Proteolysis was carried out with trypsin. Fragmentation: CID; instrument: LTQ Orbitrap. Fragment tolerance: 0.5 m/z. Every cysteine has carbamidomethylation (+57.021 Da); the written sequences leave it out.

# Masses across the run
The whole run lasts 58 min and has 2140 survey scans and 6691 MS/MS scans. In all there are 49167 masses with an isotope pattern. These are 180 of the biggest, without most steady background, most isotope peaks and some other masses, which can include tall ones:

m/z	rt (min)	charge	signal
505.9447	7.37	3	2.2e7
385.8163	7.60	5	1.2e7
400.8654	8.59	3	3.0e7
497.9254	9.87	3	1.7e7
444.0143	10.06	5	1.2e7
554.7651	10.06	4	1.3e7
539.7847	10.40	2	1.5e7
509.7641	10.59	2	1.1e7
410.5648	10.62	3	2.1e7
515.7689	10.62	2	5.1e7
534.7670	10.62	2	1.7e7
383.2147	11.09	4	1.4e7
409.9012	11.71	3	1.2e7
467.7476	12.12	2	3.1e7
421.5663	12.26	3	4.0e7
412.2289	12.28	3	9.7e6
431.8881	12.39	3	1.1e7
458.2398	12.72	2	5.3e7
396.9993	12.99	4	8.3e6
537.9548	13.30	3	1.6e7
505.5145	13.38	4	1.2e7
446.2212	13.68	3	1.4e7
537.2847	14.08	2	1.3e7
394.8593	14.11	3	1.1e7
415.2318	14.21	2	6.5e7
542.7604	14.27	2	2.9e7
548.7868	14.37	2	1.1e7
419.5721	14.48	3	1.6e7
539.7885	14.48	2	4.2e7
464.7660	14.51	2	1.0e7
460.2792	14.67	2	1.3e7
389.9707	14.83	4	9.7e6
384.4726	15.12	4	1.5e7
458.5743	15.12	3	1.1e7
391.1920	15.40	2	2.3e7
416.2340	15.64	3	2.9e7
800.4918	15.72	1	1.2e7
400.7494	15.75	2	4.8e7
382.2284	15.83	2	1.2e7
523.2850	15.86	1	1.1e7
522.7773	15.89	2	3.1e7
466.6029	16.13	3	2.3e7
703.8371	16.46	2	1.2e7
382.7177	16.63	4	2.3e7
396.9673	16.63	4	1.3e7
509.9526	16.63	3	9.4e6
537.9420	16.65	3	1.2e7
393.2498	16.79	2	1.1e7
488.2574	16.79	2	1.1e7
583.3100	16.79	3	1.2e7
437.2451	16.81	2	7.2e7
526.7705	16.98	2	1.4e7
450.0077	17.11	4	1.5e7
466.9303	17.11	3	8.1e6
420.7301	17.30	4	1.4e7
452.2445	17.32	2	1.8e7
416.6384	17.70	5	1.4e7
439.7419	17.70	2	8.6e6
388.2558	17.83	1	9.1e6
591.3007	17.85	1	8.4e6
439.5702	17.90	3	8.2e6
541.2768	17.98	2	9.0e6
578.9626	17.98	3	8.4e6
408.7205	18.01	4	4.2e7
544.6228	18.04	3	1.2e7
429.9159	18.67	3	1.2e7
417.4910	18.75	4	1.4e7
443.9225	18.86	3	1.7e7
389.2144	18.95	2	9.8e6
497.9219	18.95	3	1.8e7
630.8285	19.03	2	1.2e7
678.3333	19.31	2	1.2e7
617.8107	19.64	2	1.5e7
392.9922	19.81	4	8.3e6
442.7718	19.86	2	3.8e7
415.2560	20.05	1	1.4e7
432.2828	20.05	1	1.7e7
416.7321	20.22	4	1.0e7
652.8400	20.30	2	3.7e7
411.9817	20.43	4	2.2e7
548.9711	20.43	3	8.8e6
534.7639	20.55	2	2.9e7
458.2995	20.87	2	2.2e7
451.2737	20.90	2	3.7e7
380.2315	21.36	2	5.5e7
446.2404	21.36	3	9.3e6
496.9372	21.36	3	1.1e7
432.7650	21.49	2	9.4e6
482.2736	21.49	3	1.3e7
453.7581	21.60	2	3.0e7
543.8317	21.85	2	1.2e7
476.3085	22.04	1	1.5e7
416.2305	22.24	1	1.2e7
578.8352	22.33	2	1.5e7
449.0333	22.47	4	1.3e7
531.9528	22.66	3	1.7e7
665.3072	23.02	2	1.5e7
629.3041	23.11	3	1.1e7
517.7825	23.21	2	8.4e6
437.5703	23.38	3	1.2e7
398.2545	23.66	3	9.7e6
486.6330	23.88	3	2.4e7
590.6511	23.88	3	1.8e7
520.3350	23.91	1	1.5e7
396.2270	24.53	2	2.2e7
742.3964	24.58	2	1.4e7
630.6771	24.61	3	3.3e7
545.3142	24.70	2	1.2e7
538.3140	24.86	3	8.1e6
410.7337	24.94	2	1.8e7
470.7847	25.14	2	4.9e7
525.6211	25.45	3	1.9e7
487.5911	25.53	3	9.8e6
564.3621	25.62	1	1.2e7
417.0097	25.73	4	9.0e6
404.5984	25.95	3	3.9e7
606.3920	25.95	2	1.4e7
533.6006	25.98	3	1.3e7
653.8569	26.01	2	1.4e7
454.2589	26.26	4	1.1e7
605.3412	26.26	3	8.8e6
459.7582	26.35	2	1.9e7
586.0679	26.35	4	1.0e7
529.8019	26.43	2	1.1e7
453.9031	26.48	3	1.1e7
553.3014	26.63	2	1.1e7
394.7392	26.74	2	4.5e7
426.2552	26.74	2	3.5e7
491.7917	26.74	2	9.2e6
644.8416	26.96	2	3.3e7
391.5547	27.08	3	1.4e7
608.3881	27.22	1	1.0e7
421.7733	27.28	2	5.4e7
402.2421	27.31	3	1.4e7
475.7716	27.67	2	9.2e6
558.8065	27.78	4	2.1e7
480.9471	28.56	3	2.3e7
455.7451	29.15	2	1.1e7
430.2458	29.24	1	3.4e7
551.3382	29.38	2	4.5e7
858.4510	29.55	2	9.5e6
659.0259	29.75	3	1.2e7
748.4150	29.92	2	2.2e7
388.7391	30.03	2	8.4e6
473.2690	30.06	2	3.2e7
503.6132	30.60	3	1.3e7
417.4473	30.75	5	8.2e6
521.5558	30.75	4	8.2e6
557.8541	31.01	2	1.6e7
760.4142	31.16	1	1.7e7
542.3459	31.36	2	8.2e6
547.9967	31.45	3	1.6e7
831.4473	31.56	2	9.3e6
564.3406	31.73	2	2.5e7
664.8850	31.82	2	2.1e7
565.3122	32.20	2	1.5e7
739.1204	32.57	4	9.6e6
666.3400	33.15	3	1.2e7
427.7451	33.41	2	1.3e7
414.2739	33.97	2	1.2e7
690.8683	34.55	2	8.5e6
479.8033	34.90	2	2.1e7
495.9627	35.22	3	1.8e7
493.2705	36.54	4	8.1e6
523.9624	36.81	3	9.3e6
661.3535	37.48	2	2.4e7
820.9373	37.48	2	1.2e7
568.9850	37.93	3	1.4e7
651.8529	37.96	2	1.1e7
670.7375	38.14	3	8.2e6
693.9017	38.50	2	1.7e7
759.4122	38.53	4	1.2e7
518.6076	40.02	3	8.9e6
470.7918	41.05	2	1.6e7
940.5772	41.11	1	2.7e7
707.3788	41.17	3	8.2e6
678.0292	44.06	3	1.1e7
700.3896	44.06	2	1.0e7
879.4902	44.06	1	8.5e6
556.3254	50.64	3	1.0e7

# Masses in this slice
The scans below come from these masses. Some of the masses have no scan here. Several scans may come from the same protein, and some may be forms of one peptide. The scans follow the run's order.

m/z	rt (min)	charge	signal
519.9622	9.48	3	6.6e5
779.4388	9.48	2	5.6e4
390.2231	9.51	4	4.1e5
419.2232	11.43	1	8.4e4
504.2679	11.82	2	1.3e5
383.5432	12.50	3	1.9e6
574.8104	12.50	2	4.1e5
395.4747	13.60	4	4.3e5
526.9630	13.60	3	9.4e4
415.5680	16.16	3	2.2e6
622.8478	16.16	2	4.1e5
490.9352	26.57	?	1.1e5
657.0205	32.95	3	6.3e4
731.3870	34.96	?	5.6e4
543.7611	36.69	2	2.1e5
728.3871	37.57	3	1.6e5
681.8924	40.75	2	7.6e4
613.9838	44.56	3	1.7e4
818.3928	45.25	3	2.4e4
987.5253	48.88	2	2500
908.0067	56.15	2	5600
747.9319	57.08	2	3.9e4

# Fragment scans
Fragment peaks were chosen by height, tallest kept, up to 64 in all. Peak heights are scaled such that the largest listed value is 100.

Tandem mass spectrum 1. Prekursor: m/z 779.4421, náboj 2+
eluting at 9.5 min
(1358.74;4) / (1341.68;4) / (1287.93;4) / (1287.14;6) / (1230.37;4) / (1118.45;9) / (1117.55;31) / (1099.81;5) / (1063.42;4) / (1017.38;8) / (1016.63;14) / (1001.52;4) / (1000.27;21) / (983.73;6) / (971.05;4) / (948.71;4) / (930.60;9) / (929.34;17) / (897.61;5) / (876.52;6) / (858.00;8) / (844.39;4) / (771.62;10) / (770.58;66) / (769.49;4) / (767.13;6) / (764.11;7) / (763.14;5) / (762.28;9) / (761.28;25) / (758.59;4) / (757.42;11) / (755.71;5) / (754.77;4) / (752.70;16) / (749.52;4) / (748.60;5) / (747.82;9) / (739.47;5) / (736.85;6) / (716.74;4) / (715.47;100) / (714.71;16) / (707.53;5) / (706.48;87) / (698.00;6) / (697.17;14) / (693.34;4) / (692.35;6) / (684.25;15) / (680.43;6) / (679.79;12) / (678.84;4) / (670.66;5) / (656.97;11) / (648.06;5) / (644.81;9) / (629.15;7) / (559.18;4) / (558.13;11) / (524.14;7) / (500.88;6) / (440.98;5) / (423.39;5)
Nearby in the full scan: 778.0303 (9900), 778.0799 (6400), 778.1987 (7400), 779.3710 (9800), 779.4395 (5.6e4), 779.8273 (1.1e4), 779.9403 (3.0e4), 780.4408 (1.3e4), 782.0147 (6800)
Likeliest peptide: KAAGLTSGSARPNTVK [confident]
Identified fragments:
* 440.98 = b5
* 524.14 = b6-H2O
* 558.13 = y5
* 629.15 = b7
* 644.81 = y13++
* 656.97 = b14++
* 679.79 = y14++
* 697.17 = y6-NH3
* 698.00 = y6-NH3 iso1
* 706.48 = b15++ or y15-H2O++
* 715.47 = y15++
* 770.58 = parent-H2O++
* 844.39 = b10
* 929.34 = y9
* 1000.27 = b11
* 1016.63 = y10
* 1117.55 = y11
* 1118.45 = y11 iso1

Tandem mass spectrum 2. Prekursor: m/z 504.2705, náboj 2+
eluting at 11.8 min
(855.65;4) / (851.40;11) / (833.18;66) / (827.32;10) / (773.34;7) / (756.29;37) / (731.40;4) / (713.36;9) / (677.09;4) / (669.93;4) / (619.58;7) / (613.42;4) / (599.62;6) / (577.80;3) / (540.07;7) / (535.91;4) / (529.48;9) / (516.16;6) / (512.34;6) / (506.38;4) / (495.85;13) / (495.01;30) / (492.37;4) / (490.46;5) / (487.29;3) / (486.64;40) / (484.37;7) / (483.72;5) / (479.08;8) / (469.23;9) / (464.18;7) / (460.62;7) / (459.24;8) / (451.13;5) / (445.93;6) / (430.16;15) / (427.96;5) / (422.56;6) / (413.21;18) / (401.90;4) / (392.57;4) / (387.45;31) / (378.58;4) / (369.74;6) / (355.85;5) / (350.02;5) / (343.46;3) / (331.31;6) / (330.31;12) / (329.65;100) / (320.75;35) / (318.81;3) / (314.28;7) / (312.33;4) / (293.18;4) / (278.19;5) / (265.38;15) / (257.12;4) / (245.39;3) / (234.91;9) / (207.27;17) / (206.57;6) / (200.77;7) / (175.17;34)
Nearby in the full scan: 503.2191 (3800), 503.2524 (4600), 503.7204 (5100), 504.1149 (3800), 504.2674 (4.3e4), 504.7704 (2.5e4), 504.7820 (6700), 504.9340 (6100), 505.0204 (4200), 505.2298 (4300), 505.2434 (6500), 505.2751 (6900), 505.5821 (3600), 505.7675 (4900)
Likeliest peptide: YADEVVRR [confident]
Identified fragments:
* 175.17 = y1
* 234.91 = b2
* 265.38 = y4++
* 329.65 = y5++
* 350.02 = b3
* 387.45 = y6++
* 413.21 = y3-NH3
* 430.16 = y3
* 479.08 = b4
* 495.01 = parent-H2O++
* 512.34 = y4-NH3
* 529.48 = y4
* 677.09 = b6
* 773.34 = y6
* 827.32 = y7-NH3
* 833.18 = b7

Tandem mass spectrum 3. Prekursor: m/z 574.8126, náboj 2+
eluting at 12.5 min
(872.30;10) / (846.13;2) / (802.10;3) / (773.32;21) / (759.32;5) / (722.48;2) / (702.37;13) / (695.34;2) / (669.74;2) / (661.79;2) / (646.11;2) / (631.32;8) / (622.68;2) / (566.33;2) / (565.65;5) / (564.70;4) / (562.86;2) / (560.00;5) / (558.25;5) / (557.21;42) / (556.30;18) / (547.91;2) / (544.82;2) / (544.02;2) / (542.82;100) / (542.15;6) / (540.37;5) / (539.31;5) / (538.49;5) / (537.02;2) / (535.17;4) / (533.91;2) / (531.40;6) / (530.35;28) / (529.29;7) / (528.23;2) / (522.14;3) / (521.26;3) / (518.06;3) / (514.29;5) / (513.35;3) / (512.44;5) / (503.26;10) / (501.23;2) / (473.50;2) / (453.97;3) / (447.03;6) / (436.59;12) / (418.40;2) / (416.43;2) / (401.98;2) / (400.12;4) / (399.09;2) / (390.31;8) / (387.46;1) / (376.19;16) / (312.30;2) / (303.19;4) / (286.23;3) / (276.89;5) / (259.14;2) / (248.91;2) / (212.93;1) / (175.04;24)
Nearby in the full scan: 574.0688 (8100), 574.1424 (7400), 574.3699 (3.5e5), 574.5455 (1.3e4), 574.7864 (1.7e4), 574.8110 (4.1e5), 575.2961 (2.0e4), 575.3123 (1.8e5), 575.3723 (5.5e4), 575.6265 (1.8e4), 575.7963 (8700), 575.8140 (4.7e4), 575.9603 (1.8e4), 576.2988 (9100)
Likeliest peptide: M[Oxidation]EVAAKLSGAR [confident]
Identified fragments:
* 175.04 = y1
* 259.14 = b2-H2O
* 276.89 = b2
* 303.19 = y3
* 376.19 = b3
* 390.31 = y4
* 436.59 = y9++
* 447.03 = b4
* 503.26 = y5
* 518.06 = b5
* 631.32 = y6
* 646.11 = b6
* 702.37 = y7
* 759.32 = b7
* 773.32 = y8
* 872.30 = y9

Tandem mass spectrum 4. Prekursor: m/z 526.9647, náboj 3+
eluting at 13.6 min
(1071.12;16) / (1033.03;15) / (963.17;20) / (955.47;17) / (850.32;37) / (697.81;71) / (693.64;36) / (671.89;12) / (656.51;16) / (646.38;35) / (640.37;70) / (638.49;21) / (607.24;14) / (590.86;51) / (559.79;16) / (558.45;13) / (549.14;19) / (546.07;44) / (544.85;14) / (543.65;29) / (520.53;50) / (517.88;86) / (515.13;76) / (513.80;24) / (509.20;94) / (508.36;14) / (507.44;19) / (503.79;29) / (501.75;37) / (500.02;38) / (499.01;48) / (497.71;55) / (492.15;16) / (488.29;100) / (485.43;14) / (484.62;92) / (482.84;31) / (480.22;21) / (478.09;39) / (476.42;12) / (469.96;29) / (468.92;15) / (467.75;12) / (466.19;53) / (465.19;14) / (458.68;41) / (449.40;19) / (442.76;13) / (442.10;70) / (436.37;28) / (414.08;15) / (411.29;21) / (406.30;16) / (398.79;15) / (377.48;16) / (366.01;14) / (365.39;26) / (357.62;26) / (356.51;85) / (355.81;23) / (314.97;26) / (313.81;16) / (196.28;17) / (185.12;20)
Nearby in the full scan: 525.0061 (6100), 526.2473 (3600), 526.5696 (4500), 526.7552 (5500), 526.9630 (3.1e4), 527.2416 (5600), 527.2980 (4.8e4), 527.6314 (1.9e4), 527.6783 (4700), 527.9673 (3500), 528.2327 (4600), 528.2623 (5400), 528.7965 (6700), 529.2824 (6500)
Likeliest peptide: ALDVHAKDLKANGAR [confident]
Identified fragments:
* 185.12 = b2
* 365.39 = y7++
* 488.29 = y5
* 546.07 = b10++
* 590.86 = y11++
* 607.24 = b6
* 640.37 = y12++
* 697.81 = y13++
* 850.32 = b8

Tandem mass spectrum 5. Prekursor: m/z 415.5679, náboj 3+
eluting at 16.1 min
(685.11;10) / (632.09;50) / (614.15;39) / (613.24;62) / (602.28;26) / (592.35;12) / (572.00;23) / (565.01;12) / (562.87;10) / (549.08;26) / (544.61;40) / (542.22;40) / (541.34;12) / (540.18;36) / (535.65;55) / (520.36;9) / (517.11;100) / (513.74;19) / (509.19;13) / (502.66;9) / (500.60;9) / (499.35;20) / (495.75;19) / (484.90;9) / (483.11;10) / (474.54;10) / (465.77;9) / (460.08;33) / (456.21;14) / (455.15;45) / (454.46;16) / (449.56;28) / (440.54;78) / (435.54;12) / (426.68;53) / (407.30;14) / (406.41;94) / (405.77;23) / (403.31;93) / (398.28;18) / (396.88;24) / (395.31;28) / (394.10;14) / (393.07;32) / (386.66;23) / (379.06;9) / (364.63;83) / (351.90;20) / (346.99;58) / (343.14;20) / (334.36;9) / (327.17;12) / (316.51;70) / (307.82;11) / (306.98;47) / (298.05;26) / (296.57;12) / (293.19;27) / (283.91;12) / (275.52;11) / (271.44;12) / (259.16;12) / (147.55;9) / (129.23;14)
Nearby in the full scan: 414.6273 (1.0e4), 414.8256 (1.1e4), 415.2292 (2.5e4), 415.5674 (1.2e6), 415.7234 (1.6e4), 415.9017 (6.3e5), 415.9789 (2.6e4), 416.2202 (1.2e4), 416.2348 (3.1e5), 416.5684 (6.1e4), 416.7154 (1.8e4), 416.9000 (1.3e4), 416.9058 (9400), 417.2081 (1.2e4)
Likeliest peptide: GVKAVSADGLKAE [confident]
Identified fragments:
* 259.16 = y5++
* 271.44 = b6++
* 306.98 = b7++
* 316.51 = y6++
* 346.99 = y3
* 364.63 = b8++
* 393.07 = b9++
* 449.56 = b10++
* 455.15 = b5
* 456.21 = b5 iso1
* 460.08 = y4
* 513.74 = b11++
* 517.11 = y5
* 542.22 = b6
* 544.61 = y11++
* 549.08 = b12++
* 613.24 = b7
* 632.09 = y6

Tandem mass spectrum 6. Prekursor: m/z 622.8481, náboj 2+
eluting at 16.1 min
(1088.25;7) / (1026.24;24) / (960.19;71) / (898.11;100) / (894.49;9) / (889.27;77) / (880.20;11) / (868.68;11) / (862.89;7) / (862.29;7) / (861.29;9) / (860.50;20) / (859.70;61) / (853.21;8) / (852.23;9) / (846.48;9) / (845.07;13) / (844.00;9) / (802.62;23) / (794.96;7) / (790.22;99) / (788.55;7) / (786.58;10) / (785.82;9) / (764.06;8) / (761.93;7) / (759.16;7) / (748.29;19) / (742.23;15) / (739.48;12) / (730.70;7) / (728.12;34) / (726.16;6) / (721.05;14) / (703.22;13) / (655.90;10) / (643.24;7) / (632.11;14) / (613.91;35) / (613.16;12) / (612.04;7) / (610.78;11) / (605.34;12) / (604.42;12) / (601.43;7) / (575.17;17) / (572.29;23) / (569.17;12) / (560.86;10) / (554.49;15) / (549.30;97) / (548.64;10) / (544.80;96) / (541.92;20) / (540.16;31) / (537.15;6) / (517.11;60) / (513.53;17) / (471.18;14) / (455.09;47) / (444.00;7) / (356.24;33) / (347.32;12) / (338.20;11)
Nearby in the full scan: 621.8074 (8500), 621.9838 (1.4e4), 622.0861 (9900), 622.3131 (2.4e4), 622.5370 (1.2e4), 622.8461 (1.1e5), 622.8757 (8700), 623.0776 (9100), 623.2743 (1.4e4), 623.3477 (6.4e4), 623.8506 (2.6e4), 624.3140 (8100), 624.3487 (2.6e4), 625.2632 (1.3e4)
Same neutral mass as scan 5, in a different charge state and at about the same time. Shared peaks include that scan's b5, b7, b12++, y5, y6 and y11++.
Likeliest peptide: GVKAVSADGLKAE [confident]
Identified fragments:
* 356.24 = b4
* 455.09 = b5
* 517.11 = y5
* 544.80 = y11++
* 549.30 = b12++
* 613.16 = b7
* 613.91 = parent-H2O++
* 632.11 = y6
* 703.22 = y7
* 728.12 = b8
* 790.22 = y8
* 880.20 = b10-H2O
* 889.27 = y9
* 898.11 = b10
* 960.19 = y10
* 1026.24 = b11
* 1088.25 = y11

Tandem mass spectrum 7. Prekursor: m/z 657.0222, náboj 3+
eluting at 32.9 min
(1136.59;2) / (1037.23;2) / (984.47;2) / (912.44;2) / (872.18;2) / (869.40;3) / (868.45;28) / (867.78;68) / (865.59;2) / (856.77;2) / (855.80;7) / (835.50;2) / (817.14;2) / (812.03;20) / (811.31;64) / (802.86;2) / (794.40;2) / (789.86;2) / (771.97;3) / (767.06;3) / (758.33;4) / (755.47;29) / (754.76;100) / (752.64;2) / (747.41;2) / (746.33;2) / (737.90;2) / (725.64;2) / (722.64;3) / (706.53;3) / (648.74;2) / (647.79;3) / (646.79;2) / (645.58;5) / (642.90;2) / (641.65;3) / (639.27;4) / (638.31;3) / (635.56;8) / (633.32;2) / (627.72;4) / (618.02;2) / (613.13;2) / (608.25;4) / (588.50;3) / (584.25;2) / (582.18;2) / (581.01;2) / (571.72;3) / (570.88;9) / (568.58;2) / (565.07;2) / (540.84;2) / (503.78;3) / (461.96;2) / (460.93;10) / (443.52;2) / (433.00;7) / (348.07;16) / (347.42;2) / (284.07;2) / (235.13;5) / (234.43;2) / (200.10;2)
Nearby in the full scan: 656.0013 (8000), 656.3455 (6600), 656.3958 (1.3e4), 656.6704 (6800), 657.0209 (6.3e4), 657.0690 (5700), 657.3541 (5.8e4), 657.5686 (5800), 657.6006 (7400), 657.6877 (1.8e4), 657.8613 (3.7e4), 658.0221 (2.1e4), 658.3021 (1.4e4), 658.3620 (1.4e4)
Likeliest peptide: SM[Oxidation]ILPQM[Oxidation]VGLTIAVHNGR [confident]
Identified fragments:
* 235.13 = b2
* 348.07 = b3
* 460.93 = b4
* 461.96 = b4 iso1
* 503.78 = y14+++
* 706.53 = y13++
* 754.76 = y14++
* 811.31 = y15++
* 868.45 = y16++

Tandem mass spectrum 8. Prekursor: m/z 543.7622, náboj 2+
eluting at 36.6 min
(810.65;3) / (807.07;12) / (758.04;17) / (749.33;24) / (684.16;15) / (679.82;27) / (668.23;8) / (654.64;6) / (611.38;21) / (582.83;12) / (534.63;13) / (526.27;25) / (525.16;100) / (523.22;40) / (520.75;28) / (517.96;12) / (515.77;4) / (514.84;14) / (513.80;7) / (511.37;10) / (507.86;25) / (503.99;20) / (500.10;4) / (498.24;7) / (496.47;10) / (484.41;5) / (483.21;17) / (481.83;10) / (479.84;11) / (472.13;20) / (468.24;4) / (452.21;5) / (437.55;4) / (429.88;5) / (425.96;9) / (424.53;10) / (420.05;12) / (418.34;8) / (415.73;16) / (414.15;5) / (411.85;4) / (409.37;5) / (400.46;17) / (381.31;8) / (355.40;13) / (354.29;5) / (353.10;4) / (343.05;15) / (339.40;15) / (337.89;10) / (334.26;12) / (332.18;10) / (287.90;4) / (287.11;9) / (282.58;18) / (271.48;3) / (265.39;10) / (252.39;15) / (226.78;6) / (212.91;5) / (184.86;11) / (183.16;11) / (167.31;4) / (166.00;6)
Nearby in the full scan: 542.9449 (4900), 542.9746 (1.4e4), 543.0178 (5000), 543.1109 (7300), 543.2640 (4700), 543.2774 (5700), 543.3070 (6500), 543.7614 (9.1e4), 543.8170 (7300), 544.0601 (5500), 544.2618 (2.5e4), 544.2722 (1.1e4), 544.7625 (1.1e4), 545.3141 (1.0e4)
Likeliest peptide: VGVFTSTDNF [possible]
Identified fragments:
* 166.00 = y1
* 503.99 = b5
* 534.63 = parent-H2O++
* 582.83 = y5
* 684.16 = y6
* 807.07 = b8

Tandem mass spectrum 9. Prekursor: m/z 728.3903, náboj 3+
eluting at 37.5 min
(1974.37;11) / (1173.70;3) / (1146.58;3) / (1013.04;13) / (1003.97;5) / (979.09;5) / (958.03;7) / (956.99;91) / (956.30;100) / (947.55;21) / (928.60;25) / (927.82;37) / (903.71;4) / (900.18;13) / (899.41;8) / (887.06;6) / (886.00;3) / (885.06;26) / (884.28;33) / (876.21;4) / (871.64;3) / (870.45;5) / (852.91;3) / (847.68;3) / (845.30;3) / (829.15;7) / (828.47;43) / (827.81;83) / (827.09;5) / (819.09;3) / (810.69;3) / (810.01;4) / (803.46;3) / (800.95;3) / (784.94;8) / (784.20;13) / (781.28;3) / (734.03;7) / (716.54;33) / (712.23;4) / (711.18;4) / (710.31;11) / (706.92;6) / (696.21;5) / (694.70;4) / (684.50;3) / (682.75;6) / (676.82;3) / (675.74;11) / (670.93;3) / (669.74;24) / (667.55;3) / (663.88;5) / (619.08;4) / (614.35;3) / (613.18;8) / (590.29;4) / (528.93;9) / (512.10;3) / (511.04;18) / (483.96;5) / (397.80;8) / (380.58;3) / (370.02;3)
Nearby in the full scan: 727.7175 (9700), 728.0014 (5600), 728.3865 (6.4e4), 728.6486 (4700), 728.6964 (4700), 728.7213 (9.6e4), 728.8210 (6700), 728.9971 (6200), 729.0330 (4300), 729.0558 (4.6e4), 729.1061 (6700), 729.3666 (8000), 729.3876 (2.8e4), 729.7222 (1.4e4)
Likeliest peptide: TGIGSISTETGVLREAPYGFK [confident]
Identified fragments:
* 669.74 = y12++
* 675.74 = y19+++
* 734.03 = y13++
* 784.20 = y14++
* 819.09 = y15-H2O++
* 827.81 = y15++
* 884.28 = y16++
* 927.82 = y17++
* 947.55 = b10
* 956.30 = y18++
* 1013.04 = y19++

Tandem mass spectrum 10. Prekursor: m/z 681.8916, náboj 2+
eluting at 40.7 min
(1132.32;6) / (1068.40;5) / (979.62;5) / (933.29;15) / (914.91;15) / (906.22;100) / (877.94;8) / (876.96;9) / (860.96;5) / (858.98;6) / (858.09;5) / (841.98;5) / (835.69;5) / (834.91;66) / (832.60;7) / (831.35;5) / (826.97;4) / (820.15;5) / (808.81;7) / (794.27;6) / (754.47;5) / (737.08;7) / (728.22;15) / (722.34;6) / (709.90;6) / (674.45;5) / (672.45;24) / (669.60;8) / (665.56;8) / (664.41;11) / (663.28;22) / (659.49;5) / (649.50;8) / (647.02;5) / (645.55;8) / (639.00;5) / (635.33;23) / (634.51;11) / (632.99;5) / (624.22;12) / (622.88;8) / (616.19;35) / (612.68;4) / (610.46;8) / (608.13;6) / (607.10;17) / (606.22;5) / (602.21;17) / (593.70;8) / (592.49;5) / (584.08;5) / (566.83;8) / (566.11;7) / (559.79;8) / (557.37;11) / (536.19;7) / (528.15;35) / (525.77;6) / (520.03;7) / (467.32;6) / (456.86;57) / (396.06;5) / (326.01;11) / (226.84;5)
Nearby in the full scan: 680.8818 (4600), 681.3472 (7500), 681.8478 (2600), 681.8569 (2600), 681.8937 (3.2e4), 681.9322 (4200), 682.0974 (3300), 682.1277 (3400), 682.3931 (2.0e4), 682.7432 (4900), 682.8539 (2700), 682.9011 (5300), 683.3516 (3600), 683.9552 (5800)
Likeliest peptide: FM[Oxidation]KIVSLAPEVL [confident]
Identified fragments:
* 456.86 = y4
* 528.15 = y5
* 536.19 = b4
* 607.10 = a5
* 616.19 = b11++
* 635.33 = b5
* 672.45 = parent-H2O++
* 722.34 = b6
* 728.22 = y7
* 906.22 = b8
* 1068.40 = y10
* 1132.32 = b10

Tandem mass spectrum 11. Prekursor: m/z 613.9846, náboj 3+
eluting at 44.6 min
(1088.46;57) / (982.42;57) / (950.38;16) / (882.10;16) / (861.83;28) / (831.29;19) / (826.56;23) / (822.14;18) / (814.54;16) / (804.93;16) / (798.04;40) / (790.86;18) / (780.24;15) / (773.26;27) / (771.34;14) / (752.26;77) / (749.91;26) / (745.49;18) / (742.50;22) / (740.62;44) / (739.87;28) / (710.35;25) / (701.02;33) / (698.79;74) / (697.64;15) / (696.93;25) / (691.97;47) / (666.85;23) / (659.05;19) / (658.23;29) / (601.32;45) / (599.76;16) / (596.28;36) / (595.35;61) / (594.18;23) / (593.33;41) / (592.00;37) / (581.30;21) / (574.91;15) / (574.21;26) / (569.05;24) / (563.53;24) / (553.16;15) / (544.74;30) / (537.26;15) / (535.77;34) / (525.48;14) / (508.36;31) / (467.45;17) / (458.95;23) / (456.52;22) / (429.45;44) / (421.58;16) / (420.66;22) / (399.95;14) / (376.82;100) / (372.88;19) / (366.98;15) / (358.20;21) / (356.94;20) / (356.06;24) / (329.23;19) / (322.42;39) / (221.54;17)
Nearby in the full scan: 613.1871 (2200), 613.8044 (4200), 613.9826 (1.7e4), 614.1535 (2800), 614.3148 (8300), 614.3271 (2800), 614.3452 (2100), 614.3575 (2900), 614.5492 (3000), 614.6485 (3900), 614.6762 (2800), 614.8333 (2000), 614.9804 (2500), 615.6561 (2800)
Likeliest peptide: TSERLASLDDPFSVFR [confident]
Identified fragments:
* 322.42 = y2
* 376.82 = y6++
* 429.45 = b8++
* 508.36 = y4
* 535.77 = b10-H2O++
* 544.74 = b10++
* 592.00 = y10++
* 593.33 = b11++
* 658.23 = b6
* 666.85 = b12++
* 710.35 = b13++
* 745.49 = b7
* 752.26 = y6
* 826.56 = y14++
* 982.42 = y8
* 1088.46 = b10

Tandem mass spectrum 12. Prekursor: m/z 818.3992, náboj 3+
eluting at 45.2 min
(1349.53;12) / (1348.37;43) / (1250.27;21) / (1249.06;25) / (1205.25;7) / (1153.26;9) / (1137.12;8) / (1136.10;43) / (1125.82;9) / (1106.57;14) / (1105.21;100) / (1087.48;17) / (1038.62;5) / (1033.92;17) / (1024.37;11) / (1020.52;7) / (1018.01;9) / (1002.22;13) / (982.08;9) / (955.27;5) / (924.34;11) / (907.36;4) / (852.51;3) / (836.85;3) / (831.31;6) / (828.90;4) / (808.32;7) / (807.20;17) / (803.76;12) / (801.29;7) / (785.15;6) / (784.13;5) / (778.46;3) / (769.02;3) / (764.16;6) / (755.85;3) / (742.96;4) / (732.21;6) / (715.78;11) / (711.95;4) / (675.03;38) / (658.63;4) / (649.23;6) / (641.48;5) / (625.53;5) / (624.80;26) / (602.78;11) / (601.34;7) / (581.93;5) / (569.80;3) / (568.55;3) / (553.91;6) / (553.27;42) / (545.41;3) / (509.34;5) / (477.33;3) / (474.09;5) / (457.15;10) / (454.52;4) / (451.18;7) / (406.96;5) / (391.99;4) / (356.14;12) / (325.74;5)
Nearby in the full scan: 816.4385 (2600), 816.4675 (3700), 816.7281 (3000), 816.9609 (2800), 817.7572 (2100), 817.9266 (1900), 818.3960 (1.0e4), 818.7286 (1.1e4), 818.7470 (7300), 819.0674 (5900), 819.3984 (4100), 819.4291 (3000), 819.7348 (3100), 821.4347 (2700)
Likeliest peptide: LAGM[Oxidation]EDGFGEILVPTEEVVEM[Oxidation]R [probable]
Identified fragments:
* 553.27 = y9++
* 568.55 = b11++
* 602.78 = y10++
* 649.23 = y5
* 675.03 = b13++
* 715.78 = y12++
* 907.36 = y7
* 1002.22 = b19++
* 1024.37 = y18-NH3++ or y18-H2O++
* 1105.21 = y9
* 1106.57 = y19++
* 1125.82 = y20-H2O++
* 1136.10 = b11
* 1137.12 = b11 iso1
* 1348.37 = b13
* 1349.53 = b13 iso1

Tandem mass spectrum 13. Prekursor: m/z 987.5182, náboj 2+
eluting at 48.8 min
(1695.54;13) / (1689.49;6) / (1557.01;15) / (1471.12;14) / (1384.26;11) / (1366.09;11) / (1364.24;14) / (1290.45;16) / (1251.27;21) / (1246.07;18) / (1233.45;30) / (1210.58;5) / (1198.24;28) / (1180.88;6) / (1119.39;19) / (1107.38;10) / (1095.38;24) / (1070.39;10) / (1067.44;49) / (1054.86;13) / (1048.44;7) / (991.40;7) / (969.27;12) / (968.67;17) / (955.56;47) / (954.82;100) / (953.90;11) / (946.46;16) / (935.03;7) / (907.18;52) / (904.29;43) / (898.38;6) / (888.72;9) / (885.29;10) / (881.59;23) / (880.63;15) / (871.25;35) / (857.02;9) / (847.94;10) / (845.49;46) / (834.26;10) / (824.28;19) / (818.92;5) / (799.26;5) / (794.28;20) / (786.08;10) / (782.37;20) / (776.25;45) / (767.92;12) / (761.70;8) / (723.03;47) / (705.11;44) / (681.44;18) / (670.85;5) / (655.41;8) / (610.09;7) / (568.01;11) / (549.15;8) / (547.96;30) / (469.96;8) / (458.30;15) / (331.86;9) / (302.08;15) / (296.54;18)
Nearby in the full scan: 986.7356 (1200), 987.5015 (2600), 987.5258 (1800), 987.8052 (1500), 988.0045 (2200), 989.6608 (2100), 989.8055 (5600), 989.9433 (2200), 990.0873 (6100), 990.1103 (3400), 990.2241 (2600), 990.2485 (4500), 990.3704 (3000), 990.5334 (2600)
Likeliest peptide: GGGIPDLIAIYQDASGNAKN [probable]
Identified fragments:
* 331.86 = y3
* 610.09 = b7
* 705.11 = b8-H2O
* 723.03 = b8
* 776.25 = y8 or b9-H2O
* 794.28 = b9
* 845.49 = y16++
* 904.29 = y9
* 907.18 = b10
* 1067.44 = y10
* 1070.39 = b11
* 1198.24 = b12
* 1233.45 = y12-H2O
* 1251.27 = y12
* 1364.24 = y13
* 1384.26 = b14
* 1689.49 = y16
* 1695.54 = b18-H2O

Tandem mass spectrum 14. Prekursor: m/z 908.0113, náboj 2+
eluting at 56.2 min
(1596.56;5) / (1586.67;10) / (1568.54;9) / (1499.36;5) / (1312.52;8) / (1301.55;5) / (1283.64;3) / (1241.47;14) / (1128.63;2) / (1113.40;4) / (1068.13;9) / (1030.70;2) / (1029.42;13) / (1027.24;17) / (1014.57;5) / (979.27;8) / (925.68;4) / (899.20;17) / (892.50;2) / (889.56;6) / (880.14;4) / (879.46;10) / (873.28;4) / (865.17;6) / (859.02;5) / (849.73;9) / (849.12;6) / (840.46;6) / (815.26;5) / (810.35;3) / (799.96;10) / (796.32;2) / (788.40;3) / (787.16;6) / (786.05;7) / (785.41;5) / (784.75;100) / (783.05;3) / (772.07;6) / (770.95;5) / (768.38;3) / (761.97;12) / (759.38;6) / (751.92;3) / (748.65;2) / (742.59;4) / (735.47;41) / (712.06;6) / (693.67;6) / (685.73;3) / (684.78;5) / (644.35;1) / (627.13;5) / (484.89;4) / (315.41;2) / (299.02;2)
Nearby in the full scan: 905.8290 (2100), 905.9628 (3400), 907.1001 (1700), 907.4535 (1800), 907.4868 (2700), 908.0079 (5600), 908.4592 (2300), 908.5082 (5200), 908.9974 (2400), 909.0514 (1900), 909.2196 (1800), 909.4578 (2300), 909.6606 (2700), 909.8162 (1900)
Likeliest peptide: TKSWALVDVLERAVEV [confident]
Identified fragments:
* 299.02 = b3-H2O
* 484.89 = b4-H2O
* 735.47 = b13++
* 768.38 = b7-H2O
* 784.75 = b14++
* 786.05 = b7
* 815.26 = y7
* 849.73 = b15++
* 873.28 = a8
* 1029.42 = y9
* 1113.40 = b10
* 1241.47 = y11
* 1312.52 = y12
* 1568.54 = b14 or y14-NH3

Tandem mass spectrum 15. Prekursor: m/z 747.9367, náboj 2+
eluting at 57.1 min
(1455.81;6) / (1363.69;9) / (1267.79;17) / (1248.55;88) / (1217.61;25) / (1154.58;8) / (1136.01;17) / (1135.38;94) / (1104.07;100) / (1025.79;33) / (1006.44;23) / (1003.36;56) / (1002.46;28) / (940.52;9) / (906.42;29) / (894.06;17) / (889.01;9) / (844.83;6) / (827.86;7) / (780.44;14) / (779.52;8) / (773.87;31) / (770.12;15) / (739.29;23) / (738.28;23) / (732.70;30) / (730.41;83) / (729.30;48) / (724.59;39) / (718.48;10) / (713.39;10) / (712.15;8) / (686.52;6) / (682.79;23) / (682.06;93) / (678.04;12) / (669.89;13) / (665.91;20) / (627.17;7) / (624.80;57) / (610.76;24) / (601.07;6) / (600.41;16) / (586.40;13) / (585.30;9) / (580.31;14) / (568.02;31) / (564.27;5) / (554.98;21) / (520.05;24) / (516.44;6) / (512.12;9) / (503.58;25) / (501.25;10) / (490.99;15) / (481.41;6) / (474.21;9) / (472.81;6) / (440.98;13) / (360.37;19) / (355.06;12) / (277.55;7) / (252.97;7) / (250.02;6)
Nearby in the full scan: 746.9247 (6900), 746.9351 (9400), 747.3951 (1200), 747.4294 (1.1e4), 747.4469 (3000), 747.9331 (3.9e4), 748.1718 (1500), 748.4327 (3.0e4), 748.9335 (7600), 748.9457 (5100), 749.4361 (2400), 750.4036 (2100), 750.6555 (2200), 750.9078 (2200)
Likeliest peptide: NLLEDPARLLLDI [confident]
Identified fragments:
* 585.30 = b5
* 586.40 = y5
* 624.80 = b11++
* 682.06 = b6
* 1025.79 = y9
* 1135.38 = b10
* 1154.58 = y10
* 1248.55 = b11
* 1267.79 = y11
* 1363.69 = b12

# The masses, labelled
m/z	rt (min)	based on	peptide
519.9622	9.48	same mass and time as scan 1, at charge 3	KAAGLTSGSARPNTVK
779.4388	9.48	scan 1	KAAGLTSGSARPNTVK
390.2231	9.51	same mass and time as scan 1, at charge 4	KAAGLTSGSARPNTVK
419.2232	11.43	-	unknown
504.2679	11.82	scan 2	YADEVVRR
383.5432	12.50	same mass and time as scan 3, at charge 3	M[Oxidation]EVAAKLSGAR
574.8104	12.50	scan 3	M[Oxidation]EVAAKLSGAR
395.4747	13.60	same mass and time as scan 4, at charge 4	ALDVHAKDLKANGAR
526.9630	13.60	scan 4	ALDVHAKDLKANGAR
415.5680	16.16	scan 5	GVKAVSADGLKAE
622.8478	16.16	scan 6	GVKAVSADGLKAE
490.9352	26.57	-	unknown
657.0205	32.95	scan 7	SM[Oxidation]ILPQM[Oxidation]VGLTIAVHNGR
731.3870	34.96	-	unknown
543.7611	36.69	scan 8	VGVFTSTDNF (uncertain)
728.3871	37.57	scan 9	TGIGSISTETGVLREAPYGFK
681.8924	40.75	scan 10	FM[Oxidation]KIVSLAPEVL
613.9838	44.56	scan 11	TSERLASLDDPFSVFR
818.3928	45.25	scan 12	LAGM[Oxidation]EDGFGEILVPTEEVVEM[Oxidation]R
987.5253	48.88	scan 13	GGGIPDLIAIYQDASGNAKN
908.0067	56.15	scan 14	TKSWALVDVLERAVEV
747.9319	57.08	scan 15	NLLEDPARLLLDI